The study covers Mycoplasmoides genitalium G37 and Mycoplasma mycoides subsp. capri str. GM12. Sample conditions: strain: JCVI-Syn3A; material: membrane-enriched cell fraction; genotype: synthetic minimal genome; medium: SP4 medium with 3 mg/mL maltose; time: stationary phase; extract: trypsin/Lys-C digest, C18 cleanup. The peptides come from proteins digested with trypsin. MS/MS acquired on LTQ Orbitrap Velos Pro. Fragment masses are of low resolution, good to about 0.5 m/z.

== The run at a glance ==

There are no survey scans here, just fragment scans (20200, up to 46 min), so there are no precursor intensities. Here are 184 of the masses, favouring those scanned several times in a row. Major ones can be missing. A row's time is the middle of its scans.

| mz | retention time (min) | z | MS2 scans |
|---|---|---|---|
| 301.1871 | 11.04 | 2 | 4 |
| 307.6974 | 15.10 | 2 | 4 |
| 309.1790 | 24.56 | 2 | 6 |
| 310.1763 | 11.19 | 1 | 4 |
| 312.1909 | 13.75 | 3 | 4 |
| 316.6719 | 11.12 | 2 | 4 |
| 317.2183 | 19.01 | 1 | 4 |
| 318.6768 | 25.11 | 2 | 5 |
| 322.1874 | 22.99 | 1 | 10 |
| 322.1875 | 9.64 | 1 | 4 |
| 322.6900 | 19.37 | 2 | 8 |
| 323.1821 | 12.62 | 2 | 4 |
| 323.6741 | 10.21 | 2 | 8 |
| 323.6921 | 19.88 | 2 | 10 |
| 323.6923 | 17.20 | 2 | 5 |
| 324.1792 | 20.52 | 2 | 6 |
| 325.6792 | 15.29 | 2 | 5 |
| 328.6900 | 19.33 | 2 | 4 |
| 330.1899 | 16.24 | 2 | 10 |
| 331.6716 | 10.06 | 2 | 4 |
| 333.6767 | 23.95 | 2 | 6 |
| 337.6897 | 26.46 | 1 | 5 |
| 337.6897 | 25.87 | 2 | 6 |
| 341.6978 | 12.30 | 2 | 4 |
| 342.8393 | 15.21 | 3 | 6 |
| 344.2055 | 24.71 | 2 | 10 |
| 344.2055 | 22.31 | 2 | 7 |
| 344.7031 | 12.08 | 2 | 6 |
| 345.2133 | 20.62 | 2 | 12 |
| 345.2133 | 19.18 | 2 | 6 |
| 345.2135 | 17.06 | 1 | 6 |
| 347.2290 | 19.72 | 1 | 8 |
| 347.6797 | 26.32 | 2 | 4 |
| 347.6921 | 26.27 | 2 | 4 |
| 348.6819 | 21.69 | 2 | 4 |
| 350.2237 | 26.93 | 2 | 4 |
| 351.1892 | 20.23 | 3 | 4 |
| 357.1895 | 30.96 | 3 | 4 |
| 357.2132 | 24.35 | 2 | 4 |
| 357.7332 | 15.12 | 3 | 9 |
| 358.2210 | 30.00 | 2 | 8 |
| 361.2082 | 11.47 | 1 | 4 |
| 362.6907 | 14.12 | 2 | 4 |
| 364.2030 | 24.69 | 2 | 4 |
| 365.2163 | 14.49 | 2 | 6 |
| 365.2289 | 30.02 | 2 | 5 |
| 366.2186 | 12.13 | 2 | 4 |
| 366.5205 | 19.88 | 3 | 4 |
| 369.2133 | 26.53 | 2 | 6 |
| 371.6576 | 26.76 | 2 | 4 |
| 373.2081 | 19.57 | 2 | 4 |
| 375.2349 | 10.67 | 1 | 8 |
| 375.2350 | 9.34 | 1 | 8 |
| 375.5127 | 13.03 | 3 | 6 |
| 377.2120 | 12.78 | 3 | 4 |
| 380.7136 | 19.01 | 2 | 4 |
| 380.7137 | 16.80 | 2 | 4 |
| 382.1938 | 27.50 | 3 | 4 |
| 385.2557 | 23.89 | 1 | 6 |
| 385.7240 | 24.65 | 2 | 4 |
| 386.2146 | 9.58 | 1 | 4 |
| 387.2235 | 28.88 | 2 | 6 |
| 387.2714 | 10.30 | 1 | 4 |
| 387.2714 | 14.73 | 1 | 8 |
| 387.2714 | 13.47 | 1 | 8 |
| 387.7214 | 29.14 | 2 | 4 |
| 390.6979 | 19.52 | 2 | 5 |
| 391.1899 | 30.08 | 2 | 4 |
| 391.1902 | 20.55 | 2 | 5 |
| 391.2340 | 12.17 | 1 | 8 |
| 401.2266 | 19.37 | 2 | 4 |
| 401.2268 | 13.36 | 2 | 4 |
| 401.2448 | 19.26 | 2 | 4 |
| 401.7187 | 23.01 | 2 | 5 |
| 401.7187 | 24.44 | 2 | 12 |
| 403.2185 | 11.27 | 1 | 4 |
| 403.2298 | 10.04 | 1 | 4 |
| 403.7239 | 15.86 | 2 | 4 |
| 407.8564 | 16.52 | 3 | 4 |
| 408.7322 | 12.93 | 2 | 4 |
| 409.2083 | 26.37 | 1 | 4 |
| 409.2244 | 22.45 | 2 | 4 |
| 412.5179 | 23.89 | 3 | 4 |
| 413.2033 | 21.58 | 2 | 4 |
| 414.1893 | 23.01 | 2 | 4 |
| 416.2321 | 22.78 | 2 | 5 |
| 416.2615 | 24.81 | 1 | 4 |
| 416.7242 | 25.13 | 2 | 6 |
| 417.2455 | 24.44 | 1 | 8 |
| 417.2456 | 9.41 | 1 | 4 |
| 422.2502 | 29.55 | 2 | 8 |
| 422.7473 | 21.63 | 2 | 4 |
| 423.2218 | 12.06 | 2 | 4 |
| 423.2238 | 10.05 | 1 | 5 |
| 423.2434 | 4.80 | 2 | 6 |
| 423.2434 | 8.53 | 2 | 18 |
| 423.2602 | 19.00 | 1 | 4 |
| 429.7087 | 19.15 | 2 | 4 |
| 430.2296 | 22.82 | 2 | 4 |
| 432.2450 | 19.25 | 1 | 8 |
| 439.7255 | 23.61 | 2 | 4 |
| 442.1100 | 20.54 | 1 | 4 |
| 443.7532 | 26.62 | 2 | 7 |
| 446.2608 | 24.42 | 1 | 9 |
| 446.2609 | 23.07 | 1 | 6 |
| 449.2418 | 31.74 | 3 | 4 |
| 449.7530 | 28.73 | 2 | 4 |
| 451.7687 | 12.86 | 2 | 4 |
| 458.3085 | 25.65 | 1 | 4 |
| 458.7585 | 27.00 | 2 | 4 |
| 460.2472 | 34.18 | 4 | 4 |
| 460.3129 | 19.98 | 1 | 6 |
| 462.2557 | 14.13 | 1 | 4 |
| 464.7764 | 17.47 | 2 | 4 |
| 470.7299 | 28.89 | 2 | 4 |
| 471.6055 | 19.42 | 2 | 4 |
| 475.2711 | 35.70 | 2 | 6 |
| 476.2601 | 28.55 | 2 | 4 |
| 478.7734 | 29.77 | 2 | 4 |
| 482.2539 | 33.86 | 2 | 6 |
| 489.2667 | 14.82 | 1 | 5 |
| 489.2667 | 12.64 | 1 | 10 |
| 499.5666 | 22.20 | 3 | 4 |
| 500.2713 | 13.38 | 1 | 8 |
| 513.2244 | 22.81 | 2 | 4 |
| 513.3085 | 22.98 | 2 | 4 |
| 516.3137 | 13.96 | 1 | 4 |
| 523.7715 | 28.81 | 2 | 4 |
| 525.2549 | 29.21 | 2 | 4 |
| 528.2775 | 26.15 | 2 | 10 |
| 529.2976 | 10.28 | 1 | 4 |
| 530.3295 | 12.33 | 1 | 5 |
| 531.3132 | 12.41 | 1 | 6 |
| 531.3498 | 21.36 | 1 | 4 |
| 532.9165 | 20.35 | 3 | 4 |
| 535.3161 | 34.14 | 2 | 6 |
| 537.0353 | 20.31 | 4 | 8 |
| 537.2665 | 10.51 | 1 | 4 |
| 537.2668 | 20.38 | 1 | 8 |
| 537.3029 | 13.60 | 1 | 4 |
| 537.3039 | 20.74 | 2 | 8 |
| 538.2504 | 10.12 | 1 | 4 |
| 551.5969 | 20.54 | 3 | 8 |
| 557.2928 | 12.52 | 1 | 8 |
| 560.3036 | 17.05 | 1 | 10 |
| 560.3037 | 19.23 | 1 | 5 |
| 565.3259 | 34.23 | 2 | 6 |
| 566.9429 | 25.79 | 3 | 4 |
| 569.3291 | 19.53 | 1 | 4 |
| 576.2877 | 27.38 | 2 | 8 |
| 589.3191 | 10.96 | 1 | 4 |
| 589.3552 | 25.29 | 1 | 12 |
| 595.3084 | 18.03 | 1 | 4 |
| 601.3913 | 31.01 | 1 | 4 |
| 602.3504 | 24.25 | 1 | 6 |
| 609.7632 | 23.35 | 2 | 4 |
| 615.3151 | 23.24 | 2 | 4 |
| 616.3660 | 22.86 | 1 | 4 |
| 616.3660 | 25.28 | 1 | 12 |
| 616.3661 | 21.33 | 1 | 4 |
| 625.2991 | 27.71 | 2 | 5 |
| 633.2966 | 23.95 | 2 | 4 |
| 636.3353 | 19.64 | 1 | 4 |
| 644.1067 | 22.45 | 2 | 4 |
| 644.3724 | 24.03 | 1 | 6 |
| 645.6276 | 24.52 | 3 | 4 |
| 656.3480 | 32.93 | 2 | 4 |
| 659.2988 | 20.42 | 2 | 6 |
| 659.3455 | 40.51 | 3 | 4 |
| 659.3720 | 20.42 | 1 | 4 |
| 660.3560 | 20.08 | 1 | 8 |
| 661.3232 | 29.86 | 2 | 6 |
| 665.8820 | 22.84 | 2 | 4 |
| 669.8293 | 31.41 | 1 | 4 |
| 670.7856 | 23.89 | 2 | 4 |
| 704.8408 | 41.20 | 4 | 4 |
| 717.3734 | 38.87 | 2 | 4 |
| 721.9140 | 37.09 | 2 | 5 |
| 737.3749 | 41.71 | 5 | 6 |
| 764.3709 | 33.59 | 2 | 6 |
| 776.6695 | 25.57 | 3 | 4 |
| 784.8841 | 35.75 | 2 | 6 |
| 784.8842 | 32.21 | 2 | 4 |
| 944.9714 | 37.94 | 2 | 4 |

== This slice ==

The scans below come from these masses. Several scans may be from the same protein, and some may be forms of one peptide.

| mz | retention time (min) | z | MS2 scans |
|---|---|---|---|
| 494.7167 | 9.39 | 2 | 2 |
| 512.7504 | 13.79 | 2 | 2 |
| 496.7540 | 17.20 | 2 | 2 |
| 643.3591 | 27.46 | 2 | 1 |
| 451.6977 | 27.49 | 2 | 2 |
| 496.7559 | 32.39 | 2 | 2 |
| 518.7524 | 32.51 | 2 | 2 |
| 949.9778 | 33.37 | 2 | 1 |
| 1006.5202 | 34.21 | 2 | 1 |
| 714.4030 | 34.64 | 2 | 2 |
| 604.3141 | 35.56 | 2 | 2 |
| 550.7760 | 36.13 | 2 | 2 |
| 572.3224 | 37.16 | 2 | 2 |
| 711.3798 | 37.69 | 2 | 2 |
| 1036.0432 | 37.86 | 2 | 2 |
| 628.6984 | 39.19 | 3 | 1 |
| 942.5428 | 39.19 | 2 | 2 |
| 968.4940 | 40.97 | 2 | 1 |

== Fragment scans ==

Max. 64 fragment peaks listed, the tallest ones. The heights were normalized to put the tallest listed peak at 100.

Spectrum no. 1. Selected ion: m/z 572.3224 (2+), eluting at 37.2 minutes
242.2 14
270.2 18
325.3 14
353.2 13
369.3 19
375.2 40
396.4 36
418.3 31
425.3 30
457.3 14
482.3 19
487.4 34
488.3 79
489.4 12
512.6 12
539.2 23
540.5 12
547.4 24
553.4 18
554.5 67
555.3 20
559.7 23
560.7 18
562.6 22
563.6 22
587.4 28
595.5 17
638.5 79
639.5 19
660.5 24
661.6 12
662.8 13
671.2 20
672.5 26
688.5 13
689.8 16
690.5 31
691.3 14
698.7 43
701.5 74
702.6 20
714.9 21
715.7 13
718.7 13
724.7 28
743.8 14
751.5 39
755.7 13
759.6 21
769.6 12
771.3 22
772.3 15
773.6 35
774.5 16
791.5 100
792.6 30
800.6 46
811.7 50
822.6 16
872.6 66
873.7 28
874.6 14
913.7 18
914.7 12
Marked peaks: none
Sequence: no peptide assigned

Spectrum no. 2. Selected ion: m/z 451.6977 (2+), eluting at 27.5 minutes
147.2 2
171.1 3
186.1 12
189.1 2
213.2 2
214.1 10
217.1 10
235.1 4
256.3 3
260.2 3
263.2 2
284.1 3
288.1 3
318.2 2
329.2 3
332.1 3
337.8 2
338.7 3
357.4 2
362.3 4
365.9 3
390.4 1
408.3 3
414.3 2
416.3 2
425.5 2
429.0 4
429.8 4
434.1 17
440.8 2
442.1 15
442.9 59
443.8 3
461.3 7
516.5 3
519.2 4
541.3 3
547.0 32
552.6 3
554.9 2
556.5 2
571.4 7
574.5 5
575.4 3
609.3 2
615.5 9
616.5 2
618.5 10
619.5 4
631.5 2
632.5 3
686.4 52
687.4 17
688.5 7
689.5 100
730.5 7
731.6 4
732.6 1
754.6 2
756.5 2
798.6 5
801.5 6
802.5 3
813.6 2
Marked peaks: [(189.1, "a2"), (217.1, "b2"), (332.1, "b3"), (408.3, "y3"), (442.9, "precursor-18^2"), (571.4, "y4"), (686.4, "y5"), (687.4, "y5+i"), (756.5, "b6"), (801.5, "y6"), (802.5, "y6+i")]
Sequence: TDDYNFK
Match confidence: 0.98

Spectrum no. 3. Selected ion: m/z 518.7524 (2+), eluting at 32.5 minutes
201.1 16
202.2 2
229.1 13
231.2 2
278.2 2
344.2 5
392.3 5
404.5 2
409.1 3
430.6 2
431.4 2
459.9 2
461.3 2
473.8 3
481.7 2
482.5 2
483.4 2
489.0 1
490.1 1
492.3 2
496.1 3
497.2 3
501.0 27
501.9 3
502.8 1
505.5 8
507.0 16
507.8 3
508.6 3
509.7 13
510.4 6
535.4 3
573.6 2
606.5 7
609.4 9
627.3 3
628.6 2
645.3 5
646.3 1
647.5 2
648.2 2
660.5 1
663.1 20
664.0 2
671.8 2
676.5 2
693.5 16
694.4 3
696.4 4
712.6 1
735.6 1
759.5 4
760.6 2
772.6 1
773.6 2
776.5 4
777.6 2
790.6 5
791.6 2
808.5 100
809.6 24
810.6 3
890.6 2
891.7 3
Marked peaks: [(201.1, "a2"), (229.1, "b2"), (278.2, "y2"), (344.2, "b3"), (392.3, "y3"), (431.4, "b4"), (505.5, "y4"), (509.7, "precursor-18^2"), (606.5, "y5"), (627.3, "b6-18"), (645.3, "b6"), (646.3, "b6+i"), (693.5, "y6"), (694.4, "y6+i"), (759.5, "b7"), (760.6, "b7+i"), (790.6, "y7-18"), (791.6, "y7-18+i"), (808.5, "y7"), (809.6, "y7+i"), (890.6, "b8")]
Sequence: DIDSTLNMK
Match confidence: 0.99

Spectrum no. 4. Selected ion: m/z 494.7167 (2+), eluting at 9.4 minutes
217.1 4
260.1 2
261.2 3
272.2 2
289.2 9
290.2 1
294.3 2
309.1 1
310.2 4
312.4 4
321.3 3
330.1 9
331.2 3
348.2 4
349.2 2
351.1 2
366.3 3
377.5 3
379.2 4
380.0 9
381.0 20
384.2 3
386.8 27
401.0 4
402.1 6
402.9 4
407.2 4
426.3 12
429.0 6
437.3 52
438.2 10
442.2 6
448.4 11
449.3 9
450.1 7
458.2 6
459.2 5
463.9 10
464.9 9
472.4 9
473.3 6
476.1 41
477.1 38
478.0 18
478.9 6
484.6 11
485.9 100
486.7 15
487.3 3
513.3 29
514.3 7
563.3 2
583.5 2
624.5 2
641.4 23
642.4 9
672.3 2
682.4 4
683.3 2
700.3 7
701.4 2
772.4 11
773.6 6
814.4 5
Marked peaks: [(217.1, "b2"), (289.2, "y2"), (321.3, "y5^2"), (330.1, "b3-18"), (348.2, "b3"), (386.8, "y6^2"), (426.3, "y3"), (437.3, "y7^2"), (458.2, "b4-18"), (476.1, "b4"), (485.9, "precursor-18^2"), (513.3, "y4"), (514.3, "y4+i"), (563.3, "b5"), (641.4, "y5"), (642.4, "y5+i"), (700.3, "b6"), (701.4, "b6+i"), (772.4, "y6"), (773.6, "y6+i"), (814.4, "b7")]
Sequence: DTMQSHNR
Match confidence: 0.99

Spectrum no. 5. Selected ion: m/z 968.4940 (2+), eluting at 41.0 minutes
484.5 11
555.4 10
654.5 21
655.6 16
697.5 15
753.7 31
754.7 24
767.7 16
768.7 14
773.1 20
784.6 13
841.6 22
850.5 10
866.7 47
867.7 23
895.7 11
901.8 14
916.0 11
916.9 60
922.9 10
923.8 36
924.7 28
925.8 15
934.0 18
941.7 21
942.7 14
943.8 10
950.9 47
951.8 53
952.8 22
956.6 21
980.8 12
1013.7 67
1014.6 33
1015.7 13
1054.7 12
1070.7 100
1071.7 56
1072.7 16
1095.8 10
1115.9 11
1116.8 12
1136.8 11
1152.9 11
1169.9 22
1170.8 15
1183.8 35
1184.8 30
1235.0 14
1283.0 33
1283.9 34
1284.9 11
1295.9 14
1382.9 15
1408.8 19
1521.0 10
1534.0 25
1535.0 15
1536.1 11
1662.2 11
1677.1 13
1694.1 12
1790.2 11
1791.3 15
Marked peaks: [(555.4, "b6"), (654.5, "b7"), (697.5, "y6"), (753.7, "b8"), (784.6, "y7"), (841.6, "y8"), (866.7, "b9"), (867.7, "b9+i"), (895.7, "a10 or y18-18^2"), (923.8, "b10"), (956.6, "y9"), (980.8, "b11"), (1013.7, "y10"), (1014.6, "y10+i"), (1070.7, "y11"), (1071.7, "y11+i"), (1095.8, "b12"), (1152.9, "b13"), (1183.8, "y12"), (1184.8, "y12+i"), (1283.0, "y13"), (1534.0, "b16"), (1535.0, "b16+i"), (1677.1, "y17-18")]
Sequence: AGIEALVVIGGDGSYMGAQK
Match confidence: 0.99

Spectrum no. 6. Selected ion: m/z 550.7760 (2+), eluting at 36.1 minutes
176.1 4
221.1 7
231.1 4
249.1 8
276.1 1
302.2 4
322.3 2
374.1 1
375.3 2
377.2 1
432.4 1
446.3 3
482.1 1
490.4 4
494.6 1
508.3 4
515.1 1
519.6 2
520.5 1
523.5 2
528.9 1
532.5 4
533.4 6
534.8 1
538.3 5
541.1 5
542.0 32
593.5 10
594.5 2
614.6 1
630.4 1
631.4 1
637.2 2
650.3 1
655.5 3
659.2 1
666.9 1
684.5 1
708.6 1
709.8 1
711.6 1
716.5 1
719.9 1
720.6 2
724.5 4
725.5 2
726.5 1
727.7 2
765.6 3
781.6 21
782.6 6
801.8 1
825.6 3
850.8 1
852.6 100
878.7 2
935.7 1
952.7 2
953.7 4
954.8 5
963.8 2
Marked peaks: [(231.1, "b2-18"), (249.1, "b2"), (302.2, "b3-18"), (375.3, "y3"), (446.3, "y4"), (490.4, "b5-18"), (508.3, "b5"), (542.0, "precursor-18^2"), (593.5, "y5"), (594.5, "y5+i"), (655.5, "b6"), (724.5, "y6"), (725.5, "y6+i"), (781.6, "y7"), (782.6, "y7+i"), (825.6, "b8"), (852.6, "y8"), (953.7, "y9"), (954.8, "b9")]
Sequence: FTAGMFAVEK
Match confidence: 0.99

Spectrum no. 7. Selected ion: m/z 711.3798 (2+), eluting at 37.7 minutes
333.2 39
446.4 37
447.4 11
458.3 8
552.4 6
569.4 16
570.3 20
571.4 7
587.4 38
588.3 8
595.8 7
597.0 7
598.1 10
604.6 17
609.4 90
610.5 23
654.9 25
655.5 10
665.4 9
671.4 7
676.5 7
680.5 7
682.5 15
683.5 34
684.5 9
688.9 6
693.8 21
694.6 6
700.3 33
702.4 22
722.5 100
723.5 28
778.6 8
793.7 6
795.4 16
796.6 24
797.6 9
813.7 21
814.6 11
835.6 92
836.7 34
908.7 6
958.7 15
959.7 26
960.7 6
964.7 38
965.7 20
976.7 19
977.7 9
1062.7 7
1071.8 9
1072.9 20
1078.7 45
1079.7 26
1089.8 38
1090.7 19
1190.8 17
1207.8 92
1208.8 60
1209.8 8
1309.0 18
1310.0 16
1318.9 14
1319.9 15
Marked peaks: [(333.2, "y3"), (446.4, "y4"), (447.4, "y4+i"), (458.3, "b4"), (569.4, "b5-18"), (570.3, "b5-17"), (571.4, "b5-17+i"), (587.4, "b5"), (588.3, "b5+i"), (604.6, "y10^2"), (609.4, "y5"), (610.5, "y5+i"), (654.9, "y11^2"), (682.5, "b6-18"), (683.5, "b6-17"), (684.5, "b6-17+i"), (700.3, "b6"), (702.4, "precursor-18^2"), (722.5, "y6"), (723.5, "y6+i"), (795.4, "b7-18"), (796.6, "b7-17"), (797.6, "b7-17+i"), (813.7, "b7"), (814.6, "b7+i"), (835.6, "y7"), (836.7, "y7+i"), (958.7, "b8-18"), (959.7, "b8-17"), (960.7, "b8-17+i"), (964.7, "y8"), (965.7, "y8+i"), (976.7, "b8"), (977.7, "b8+i"), (1071.8, "b9-18"), (1078.7, "y9"), (1079.7, "y9+i"), (1089.8, "b9"), (1090.7, "b9+i"), (1207.8, "y10"), (1208.8, "y10+i"), (1309.0, "y11"), (1310.0, "y11+i")]
Sequence: ITENEILYLGEK
Match confidence: 0.99

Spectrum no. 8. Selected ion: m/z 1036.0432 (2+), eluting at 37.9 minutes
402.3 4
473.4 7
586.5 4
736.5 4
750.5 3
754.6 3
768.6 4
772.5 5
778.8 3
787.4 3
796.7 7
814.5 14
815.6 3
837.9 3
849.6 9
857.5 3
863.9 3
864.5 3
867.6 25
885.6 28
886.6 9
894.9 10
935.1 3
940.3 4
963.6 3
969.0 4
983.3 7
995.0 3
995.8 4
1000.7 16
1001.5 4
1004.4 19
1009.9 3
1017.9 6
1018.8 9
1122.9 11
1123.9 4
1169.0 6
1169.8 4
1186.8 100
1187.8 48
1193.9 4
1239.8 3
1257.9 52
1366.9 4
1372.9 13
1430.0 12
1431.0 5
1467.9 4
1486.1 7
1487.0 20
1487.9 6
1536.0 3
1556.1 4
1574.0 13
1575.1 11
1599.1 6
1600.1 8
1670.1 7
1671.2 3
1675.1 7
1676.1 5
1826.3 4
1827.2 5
Marked peaks: [(473.4, "y5"), (586.5, "y6"), (754.6, "y8-17"), (796.7, "b9-18"), (814.5, "b9"), (815.6, "b9+i"), (857.5, "a10"), (867.6, "b10-18"), (885.6, "b10 or y9"), (894.9, "y19^2"), (1186.8, "y12 or b13"), (1239.8, "y13-18"), (1257.9, "y13"), (1372.9, "y14"), (1430.0, "y15"), (1431.0, "y15+i"), (1467.9, "b16-18"), (1486.1, "b16"), (1487.0, "y16"), (1487.9, "y16+i"), (1556.1, "y17-18"), (1574.0, "y17"), (1575.1, "y17+i"), (1599.1, "b17"), (1670.1, "b18"), (1671.2, "b18+i"), (1675.1, "y18"), (1676.1, "y18+i"), (1826.3, "b20"), (1827.2, "b20+i")]
Sequence: IGILTSGGDAPGM[Oxidation]NNAIAGVVK
Match confidence: 0.95
Next best: IGILTSGGDAP[Oxidation]GMNNAIAGVVK, 0.05

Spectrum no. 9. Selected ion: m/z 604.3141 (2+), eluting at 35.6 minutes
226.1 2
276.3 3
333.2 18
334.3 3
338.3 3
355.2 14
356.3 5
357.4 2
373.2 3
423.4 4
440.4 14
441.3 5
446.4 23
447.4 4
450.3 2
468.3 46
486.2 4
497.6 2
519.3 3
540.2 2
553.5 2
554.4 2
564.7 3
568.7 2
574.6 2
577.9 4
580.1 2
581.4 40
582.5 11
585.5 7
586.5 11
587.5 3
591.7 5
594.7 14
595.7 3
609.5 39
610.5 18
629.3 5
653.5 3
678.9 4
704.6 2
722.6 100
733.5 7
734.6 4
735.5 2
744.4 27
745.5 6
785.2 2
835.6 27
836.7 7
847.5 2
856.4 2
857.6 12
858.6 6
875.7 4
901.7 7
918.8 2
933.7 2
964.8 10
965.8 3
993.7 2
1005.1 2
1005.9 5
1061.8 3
Compared with scan 7, the neutral mass is about 214.13 Da lighter. Recurring here: scan 7's y3, y4, y5, y6, y7 and y8. Moved by the same mass: that scan's b5 to 373.2 (b3 here), b6 to 486.2 (b4 here).
Marked peaks: [(226.1, "b2-18"), (276.3, "y2"), (333.2, "y3"), (355.2, "b3-18"), (373.2, "b3"), (446.4, "y4"), (447.4, "y4+i"), (468.3, "b4-18"), (486.2, "b4"), (581.4, "b5-18"), (582.5, "b5-18+i"), (609.5, "y5"), (610.5, "y5+i"), (704.6, "y6-18"), (722.6, "y6"), (744.4, "b6-18"), (835.6, "y7"), (836.7, "y7+i"), (857.6, "b7-18"), (964.8, "y8"), (965.8, "y8+i")]
Sequence: ENEILYLGEK
Match confidence: 0.99

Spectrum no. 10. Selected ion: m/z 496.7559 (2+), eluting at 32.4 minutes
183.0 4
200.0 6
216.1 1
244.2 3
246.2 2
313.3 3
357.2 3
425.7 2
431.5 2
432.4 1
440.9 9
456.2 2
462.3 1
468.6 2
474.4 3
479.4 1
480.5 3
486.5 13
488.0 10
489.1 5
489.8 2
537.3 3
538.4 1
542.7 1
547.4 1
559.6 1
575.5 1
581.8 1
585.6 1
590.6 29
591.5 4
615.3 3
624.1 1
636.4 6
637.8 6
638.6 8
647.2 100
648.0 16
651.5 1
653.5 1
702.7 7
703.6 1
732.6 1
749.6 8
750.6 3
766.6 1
Marked peaks: [(357.2, "b3"), (456.2, "b4"), (488.0, "precursor-18^2"), (537.3, "y4"), (538.4, "y4+i"), (636.4, "y5"), (749.6, "y6"), (750.6, "y6+i")]
Sequence: [Carbamidomethyl]-GELVEFNK
Match confidence: 0.35
Next best: GE[Carbamidomethyl]LVEFNK, 0.05; something else, 0.60

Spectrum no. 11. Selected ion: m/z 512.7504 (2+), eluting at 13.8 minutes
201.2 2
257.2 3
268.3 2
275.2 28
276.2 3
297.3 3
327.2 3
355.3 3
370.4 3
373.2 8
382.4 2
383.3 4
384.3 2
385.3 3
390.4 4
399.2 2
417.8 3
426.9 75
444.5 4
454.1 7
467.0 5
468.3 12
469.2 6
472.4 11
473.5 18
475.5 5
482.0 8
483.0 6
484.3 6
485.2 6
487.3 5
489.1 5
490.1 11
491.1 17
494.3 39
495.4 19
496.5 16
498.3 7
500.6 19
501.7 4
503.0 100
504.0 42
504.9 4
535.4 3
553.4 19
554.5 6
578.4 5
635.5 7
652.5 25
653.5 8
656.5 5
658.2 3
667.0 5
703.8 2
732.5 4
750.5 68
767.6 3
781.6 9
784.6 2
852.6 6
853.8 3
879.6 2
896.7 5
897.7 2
Marked peaks: [(275.2, "y2"), (355.3, "b4-18"), (373.2, "b4"), (390.4, "y3"), (426.9, "y7^2"), (472.4, "b5"), (535.4, "y4-18"), (553.4, "y4"), (554.5, "y4+i"), (652.5, "y5"), (653.5, "y5+i"), (732.5, "b7-18"), (750.5, "b7"), (781.6, "y6"), (852.6, "y7"), (853.8, "y7+i")]
Sequence: GN[Deamidated]AEVYDKK
Match confidence: 0.99

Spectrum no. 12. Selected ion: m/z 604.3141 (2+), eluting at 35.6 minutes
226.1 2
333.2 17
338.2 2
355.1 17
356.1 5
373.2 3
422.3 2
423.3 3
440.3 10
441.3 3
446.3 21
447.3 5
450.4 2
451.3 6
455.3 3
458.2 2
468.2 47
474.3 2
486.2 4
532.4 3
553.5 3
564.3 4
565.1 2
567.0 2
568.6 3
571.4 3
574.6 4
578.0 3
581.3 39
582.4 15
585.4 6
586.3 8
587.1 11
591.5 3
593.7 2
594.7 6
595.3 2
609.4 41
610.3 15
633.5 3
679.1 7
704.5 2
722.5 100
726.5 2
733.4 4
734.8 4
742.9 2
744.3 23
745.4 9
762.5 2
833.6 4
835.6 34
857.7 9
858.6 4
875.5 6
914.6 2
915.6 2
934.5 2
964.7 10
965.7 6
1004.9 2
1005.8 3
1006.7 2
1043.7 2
Same precursor as scan 9 and at about the same time. Recurring here: scan 9's b3, b4, y3, y4, y5, y6, y7 and y8.
Marked peaks: [(226.1, "b2-18"), (333.2, "y3"), (355.1, "b3-18"), (373.2, "b3"), (446.3, "y4"), (447.3, "y4+i"), (458.2, "a4"), (468.2, "b4-18"), (486.2, "b4"), (581.3, "b5-18"), (582.4, "b5-18+i"), (591.5, "y5-18"), (609.4, "y5"), (610.3, "y5+i"), (704.5, "y6-18"), (722.5, "y6"), (744.3, "b6-18"), (762.5, "b6"), (835.6, "y7"), (875.5, "b7"), (914.6, "b8-18"), (964.7, "y8"), (965.7, "y8+i")]
Sequence: ENEILYLGEK
Match confidence: 0.99

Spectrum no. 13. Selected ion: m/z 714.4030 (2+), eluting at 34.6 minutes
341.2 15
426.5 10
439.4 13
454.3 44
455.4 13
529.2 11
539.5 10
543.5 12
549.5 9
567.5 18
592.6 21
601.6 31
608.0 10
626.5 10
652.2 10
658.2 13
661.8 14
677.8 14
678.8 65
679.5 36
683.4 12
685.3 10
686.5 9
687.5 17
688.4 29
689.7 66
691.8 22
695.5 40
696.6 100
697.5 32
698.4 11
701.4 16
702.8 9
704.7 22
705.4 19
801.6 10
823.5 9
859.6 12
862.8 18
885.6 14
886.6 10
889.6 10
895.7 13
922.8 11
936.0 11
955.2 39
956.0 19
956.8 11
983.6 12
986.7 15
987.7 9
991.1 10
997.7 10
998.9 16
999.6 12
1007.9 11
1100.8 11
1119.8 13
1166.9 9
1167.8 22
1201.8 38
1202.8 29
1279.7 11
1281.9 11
Marked peaks: none
Sequence: unassigned

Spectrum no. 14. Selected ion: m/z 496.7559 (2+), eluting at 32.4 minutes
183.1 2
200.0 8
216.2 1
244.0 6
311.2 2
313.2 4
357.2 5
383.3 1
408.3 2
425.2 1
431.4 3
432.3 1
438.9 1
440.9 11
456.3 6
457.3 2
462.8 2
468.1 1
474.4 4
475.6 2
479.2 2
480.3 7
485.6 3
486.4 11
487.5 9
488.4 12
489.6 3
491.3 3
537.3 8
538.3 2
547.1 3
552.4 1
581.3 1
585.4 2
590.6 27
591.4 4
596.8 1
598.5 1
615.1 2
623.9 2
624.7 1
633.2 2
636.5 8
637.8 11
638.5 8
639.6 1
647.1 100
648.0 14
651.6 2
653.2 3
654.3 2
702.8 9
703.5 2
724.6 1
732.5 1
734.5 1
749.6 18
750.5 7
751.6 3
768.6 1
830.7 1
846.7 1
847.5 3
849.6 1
Marked peaks: [(357.2, "b3"), (456.3, "b4"), (457.3, "b4+i"), (537.3, "y4"), (538.3, "y4+i"), (585.4, "b5"), (636.5, "y5"), (749.6, "y6"), (750.5, "y6+i")]
Sequence: [Carbamidomethyl]-GELVEFNK
Match confidence: 0.70
Next best: GE[Carbamidomethyl]LVEFNK, 0.20

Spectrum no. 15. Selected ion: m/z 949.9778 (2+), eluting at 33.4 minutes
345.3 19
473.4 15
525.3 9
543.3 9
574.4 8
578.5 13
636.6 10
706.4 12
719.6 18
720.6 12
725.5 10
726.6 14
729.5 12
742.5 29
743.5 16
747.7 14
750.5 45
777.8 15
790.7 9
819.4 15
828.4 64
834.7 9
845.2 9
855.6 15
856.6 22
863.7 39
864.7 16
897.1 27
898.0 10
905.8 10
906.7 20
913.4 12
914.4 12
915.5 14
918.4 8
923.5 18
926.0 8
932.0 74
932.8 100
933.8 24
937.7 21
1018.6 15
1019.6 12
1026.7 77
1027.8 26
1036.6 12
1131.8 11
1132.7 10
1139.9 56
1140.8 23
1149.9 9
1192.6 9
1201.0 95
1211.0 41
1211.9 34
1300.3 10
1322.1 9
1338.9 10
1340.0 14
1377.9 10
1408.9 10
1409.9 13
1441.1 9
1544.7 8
Marked peaks: [(345.3, "y3"), (473.4, "y4"), (543.3, "b5-18"), (636.6, "y5"), (742.5, "b7-18"), (743.5, "b7-18+i"), (750.5, "y6"), (777.8, "y13^2"), (828.4, "y14^2"), (855.6, "b8-18"), (856.6, "b8-17"), (863.7, "y7"), (864.7, "y7+i"), (1018.6, "b9-18"), (1026.7, "y8"), (1027.8, "y8+i"), (1036.6, "b9"), (1139.9, "y9"), (1140.8, "y9+i"), (1211.0, "y10"), (1211.9, "y10+i"), (1338.9, "y11"), (1409.9, "b12-17")]
Sequence: EDTNTQALYINYKPTK
Match confidence: 0.99

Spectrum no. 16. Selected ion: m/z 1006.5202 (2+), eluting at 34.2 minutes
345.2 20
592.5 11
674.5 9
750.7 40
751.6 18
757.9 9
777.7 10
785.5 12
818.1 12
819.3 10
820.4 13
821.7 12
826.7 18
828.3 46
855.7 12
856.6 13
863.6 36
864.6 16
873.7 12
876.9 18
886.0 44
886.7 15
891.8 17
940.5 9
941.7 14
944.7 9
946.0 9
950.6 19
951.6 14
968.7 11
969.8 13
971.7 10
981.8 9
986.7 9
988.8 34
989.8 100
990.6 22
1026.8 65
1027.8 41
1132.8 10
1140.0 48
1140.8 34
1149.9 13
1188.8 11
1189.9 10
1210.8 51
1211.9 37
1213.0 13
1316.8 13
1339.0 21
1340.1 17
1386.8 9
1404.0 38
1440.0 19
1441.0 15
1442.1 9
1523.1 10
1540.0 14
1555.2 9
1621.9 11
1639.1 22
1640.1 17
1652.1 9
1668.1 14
Compared with scan 15, this peptide measures about 113.08 Da heavier. Recurring here: that scan's y6, y7, y8, y9, y10, y11, y13^2 and y14^2. Moved by the same mass: that scan's b9 to 1149.9 (b10 here).
Marked peaks: [(345.2, "y3"), (674.5, "b6"), (750.7, "y6"), (751.6, "y6+i"), (777.7, "y13^2"), (785.5, "b7-17"), (828.3, "y14^2"), (855.7, "b8-18"), (856.6, "b8-17"), (863.6, "y7"), (864.6, "y7+i"), (873.7, "b8"), (968.7, "b9-18"), (969.8, "b9-17"), (986.7, "b9"), (1026.8, "y8"), (1027.8, "y8+i"), (1132.8, "b10-17"), (1140.0, "y9"), (1140.8, "y9+i"), (1149.9, "b10"), (1210.8, "y10"), (1211.9, "y10+i"), (1339.0, "y11"), (1340.1, "y11+i"), (1440.0, "y12"), (1441.0, "y12+i"), (1540.0, "b13"), (1668.1, "b14")]
Sequence: IEDTNTQALYINYKPTK
Match confidence: 0.99

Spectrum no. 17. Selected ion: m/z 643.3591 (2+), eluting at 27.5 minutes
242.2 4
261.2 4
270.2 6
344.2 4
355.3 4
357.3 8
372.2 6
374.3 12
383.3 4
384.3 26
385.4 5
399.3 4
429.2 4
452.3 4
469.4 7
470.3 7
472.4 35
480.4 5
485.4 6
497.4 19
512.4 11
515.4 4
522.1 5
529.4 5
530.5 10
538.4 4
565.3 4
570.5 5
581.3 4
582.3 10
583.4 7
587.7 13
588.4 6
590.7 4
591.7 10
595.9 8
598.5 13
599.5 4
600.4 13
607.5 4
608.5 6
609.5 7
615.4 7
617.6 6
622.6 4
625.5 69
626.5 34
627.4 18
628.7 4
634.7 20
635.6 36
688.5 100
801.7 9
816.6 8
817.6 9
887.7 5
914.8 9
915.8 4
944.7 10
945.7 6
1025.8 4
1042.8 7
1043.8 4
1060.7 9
Marked peaks: [(344.2, "a3"), (355.3, "b3-17"), (485.4, "b4"), (587.7, "y5"), (598.5, "b5"), (599.5, "b5+i"), (634.7, "precursor-18^2"), (688.5, "y6"), (801.7, "y7"), (914.8, "y8"), (915.8, "y8+i")]
Sequence: NEQLITNTKPK
Match confidence: 0.98

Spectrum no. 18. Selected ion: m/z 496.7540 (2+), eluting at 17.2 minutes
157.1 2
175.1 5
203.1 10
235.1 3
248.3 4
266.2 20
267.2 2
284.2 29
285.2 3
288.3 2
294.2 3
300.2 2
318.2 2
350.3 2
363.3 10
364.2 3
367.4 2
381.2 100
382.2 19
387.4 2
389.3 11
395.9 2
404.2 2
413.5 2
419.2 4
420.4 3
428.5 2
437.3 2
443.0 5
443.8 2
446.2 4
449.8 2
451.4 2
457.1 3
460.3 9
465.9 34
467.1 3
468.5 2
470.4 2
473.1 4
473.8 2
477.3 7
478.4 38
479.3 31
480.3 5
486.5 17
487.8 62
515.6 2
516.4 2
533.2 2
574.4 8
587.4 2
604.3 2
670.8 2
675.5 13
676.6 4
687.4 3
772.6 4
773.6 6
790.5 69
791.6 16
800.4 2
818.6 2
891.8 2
Marked peaks: [(203.1, "b2"), (288.3, "y2"), (318.2, "b3"), (389.3, "y3"), (419.2, "b4"), (446.2, "y8^2"), (460.3, "y4"), (487.8, "precursor-18^2"), (516.4, "b5-17"), (533.2, "b5"), (574.4, "y5"), (604.3, "b6"), (675.5, "y6"), (676.6, "y6+i"), (687.4, "b7-18"), (790.5, "y7"), (791.6, "y7+i"), (800.4, "b8-18")]
Sequence: TTDTNATIR
Match confidence: 0.99

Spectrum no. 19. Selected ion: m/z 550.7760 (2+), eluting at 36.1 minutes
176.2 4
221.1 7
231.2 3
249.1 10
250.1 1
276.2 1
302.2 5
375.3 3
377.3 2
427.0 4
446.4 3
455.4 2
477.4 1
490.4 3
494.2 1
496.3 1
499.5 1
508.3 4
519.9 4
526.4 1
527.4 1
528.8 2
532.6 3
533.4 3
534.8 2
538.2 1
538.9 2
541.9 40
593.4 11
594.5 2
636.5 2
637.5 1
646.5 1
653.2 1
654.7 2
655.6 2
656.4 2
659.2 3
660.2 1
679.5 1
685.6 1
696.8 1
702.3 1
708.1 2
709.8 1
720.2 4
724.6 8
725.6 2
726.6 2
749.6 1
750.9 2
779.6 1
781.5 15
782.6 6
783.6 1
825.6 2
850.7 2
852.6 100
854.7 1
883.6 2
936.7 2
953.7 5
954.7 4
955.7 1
Same precursor as scan 6 and at about the same time. The peaks in common include scan 6's b8, y3, y4, y5, y6, y7, y8 and y9.
Marked peaks: [(221.1, "a2"), (231.2, "b2-18"), (249.1, "b2"), (302.2, "b3-18"), (375.3, "y3"), (427.0, "y8^2"), (446.4, "y4"), (490.4, "b5-18"), (508.3, "b5"), (541.9, "precursor-18^2"), (593.4, "y5"), (594.5, "y5+i"), (724.6, "y6"), (725.6, "y6+i"), (781.5, "y7"), (782.6, "y7+i"), (825.6, "b8"), (852.6, "y8"), (953.7, "y9")]
Sequence: FTAGMFAVEK
Match confidence: 0.99

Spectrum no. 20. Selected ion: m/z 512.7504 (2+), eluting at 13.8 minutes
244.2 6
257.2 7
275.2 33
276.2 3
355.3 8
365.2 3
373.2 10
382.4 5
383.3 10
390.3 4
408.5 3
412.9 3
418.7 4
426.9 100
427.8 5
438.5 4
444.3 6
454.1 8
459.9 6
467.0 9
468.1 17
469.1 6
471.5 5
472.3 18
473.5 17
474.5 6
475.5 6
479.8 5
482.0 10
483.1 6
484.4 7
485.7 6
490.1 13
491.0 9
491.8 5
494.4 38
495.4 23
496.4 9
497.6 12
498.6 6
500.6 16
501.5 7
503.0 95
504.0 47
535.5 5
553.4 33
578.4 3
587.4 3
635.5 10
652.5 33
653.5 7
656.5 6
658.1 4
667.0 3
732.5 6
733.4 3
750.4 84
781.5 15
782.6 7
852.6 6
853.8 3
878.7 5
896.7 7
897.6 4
The same precursor as scan 11 and at about the same time. Recurring here: that scan's b7, y2, y3, y4, y5, y6, y7 and y7^2.
Marked peaks: [(244.2, "b3"), (275.2, "y2"), (355.3, "b4-18"), (373.2, "b4"), (390.3, "y3"), (426.9, "y7^2"), (444.3, "a5"), (472.3, "b5"), (535.5, "y4-18"), (553.4, "y4"), (635.5, "b6 or y5-17"), (652.5, "y5"), (653.5, "y5+i"), (732.5, "b7-18"), (750.4, "b7"), (781.5, "y6"), (782.6, "y6+i"), (852.6, "y7")]
Sequence: GN[Deamidated]AEVYDKK
Match confidence: 0.99

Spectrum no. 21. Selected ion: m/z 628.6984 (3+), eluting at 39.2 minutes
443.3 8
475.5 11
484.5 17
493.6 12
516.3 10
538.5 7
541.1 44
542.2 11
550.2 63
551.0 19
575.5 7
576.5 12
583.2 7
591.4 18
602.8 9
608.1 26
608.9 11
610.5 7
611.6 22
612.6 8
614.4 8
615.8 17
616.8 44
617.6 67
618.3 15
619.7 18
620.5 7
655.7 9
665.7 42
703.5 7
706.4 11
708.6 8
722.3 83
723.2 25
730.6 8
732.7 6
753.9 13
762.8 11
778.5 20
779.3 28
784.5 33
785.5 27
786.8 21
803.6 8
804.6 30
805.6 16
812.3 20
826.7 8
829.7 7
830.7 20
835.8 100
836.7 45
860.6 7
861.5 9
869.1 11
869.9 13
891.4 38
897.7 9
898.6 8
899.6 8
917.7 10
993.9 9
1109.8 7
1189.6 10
Marked peaks: [(484.5, "b9^2"), (516.3, "y9^2"), (541.1, "b10^2"), (575.5, "y5"), (591.4, "b11^2"), (608.9, "y11^2"), (655.7, "b12^2"), (703.5, "y6"), (706.4, "b13^2"), (762.8, "b14^2 or y14-18^2"), (804.6, "y7"), (805.6, "y7+i"), (812.3, "b15^2"), (860.6, "b16-18^2"), (869.9, "b16^2"), (917.7, "y8")]
Sequence: NINKPTVSLITQTLVDK
Match confidence: 0.98

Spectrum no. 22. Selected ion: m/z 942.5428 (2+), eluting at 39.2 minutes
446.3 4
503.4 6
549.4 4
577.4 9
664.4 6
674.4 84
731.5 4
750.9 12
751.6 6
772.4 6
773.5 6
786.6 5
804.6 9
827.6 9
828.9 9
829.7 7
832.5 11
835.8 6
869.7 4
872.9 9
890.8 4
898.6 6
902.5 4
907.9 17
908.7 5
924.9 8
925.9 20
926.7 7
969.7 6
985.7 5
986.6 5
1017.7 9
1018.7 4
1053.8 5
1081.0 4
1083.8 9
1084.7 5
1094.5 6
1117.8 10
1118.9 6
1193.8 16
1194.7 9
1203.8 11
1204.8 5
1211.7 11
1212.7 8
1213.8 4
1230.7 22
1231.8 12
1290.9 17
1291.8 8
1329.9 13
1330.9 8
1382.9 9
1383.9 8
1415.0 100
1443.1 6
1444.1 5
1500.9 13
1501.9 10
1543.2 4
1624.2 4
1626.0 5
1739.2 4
Marked peaks: [(549.4, "b5-18"), (772.4, "y14^2"), (786.6, "y7-18"), (804.6, "y7"), (1081.0, "b10"), (1117.8, "y10"), (1118.9, "y10+i"), (1382.9, "a13"), (1415.0, "y13"), (1543.2, "y14")]
Sequence: NINKPTVSLITQTLVDK
Match confidence: 0.90

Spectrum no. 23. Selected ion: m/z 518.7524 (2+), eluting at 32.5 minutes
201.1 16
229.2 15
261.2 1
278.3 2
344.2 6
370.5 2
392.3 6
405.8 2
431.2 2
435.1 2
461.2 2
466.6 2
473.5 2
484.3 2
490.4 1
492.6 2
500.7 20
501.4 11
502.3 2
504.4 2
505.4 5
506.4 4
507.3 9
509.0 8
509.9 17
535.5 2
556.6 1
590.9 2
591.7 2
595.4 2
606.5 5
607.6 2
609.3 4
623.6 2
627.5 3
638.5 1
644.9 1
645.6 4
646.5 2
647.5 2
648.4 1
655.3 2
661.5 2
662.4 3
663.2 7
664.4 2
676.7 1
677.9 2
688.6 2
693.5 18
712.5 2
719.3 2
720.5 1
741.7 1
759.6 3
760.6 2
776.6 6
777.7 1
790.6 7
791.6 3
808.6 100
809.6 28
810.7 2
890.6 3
Same precursor as scan 3 and at about the same time. The peaks in common include that scan's b6, b7, b8, y3, y4, y5, y6 and y7.
Marked peaks: [(201.1, "a2"), (229.2, "b2"), (344.2, "b3"), (392.3, "y3"), (431.2, "b4"), (505.4, "y4"), (509.9, "precursor-18^2"), (606.5, "y5"), (607.6, "y5+i"), (627.5, "b6-18"), (645.6, "b6"), (646.5, "b6+i"), (693.5, "y6"), (759.6, "b7"), (790.6, "y7-18"), (808.6, "y7"), (809.6, "y7+i"), (890.6, "b8")]
Sequence: DIDSTLNMK
Match confidence: 0.99

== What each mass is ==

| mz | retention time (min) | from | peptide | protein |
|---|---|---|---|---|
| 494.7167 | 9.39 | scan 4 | DTMQSHNR | pfkA |
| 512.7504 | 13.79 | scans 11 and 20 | GN[Deamidated]AEVYDKK | pyrH |
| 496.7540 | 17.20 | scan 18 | TTDTNATIR | pyrH |
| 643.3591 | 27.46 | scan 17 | NEQLITNTKPK | pstB |
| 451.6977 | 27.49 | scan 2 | TDDYNFK | pyrH |
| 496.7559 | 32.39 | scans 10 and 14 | [Carbamidomethyl]-GELVEFNK (site uncertain) | pstB |
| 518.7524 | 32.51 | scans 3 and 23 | DIDSTLNMK | pfkA |
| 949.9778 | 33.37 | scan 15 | EDTNTQALYINYKPTK | Uncharacterized protein (A0AAE2JTA6) |
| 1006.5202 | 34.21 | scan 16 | IEDTNTQALYINYKPTK | Uncharacterized protein (A0AAE2JTA6) |
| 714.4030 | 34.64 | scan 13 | no label | - |
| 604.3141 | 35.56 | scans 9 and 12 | ENEILYLGEK | Uncharacterized protein (A0AAE2JTA6) |
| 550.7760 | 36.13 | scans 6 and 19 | FTAGMFAVEK | pfkA |
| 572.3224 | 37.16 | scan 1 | no label | - |
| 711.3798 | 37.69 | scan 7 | ITENEILYLGEK | Uncharacterized protein (A0AAE2JTA6) |
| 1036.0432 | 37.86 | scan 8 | IGILTSGGDAPGM[Oxidation]NNAIAGVVK (site uncertain) | pfkA |
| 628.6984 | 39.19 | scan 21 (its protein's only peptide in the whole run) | NINKPTVSLITQTLVDK | Carbamate kinase (A0AAE2EJA2) (rests on one peptide) |
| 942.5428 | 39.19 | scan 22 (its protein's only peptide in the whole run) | NINKPTVSLITQTLVDK | Carbamate kinase (A0AAE2EJA2) (rests on one peptide) |
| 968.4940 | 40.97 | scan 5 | AGIEALVVIGGDGSYMGAQK | pfkA |

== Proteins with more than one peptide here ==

- Scans 2, 11, 18 and 20: 3 peptides of Uridylate kinase (pyrH, A0AAE2EHX5, Mycoplasma mycoides). These scans cover residues 19-27, 110-116 and 140-148 of its 237 residues.
- Scans 3, 4, 5, 6, 8, 19 and 23: 5 peptides of ATP-dependent 6-phosphofructokinase (pfkA, A0AAE2JTG6, Mycoplasma mycoides). These scans cover residues 5-26, 93-112, 156-163, 268-277 and 298-306 of its 326 residues.
- Scans 7, 9, 12, 15 and 16: 4 peptides of Uncharacterized protein (TS59_0668, A0AAE2JTA6, Mycoplasma mycoides). These scans cover residues 119-130 and 140-156 of its 201 residues.
- Scans 14 and 17: 2 peptides of Phosphate ABC transporter, ATP-binding protein (pstB, A0AAE2EHS6, Mycoplasma mycoides). These scans cover residues 3-13 and 241-248 of its 270 residues. Scan 10 may belong here too.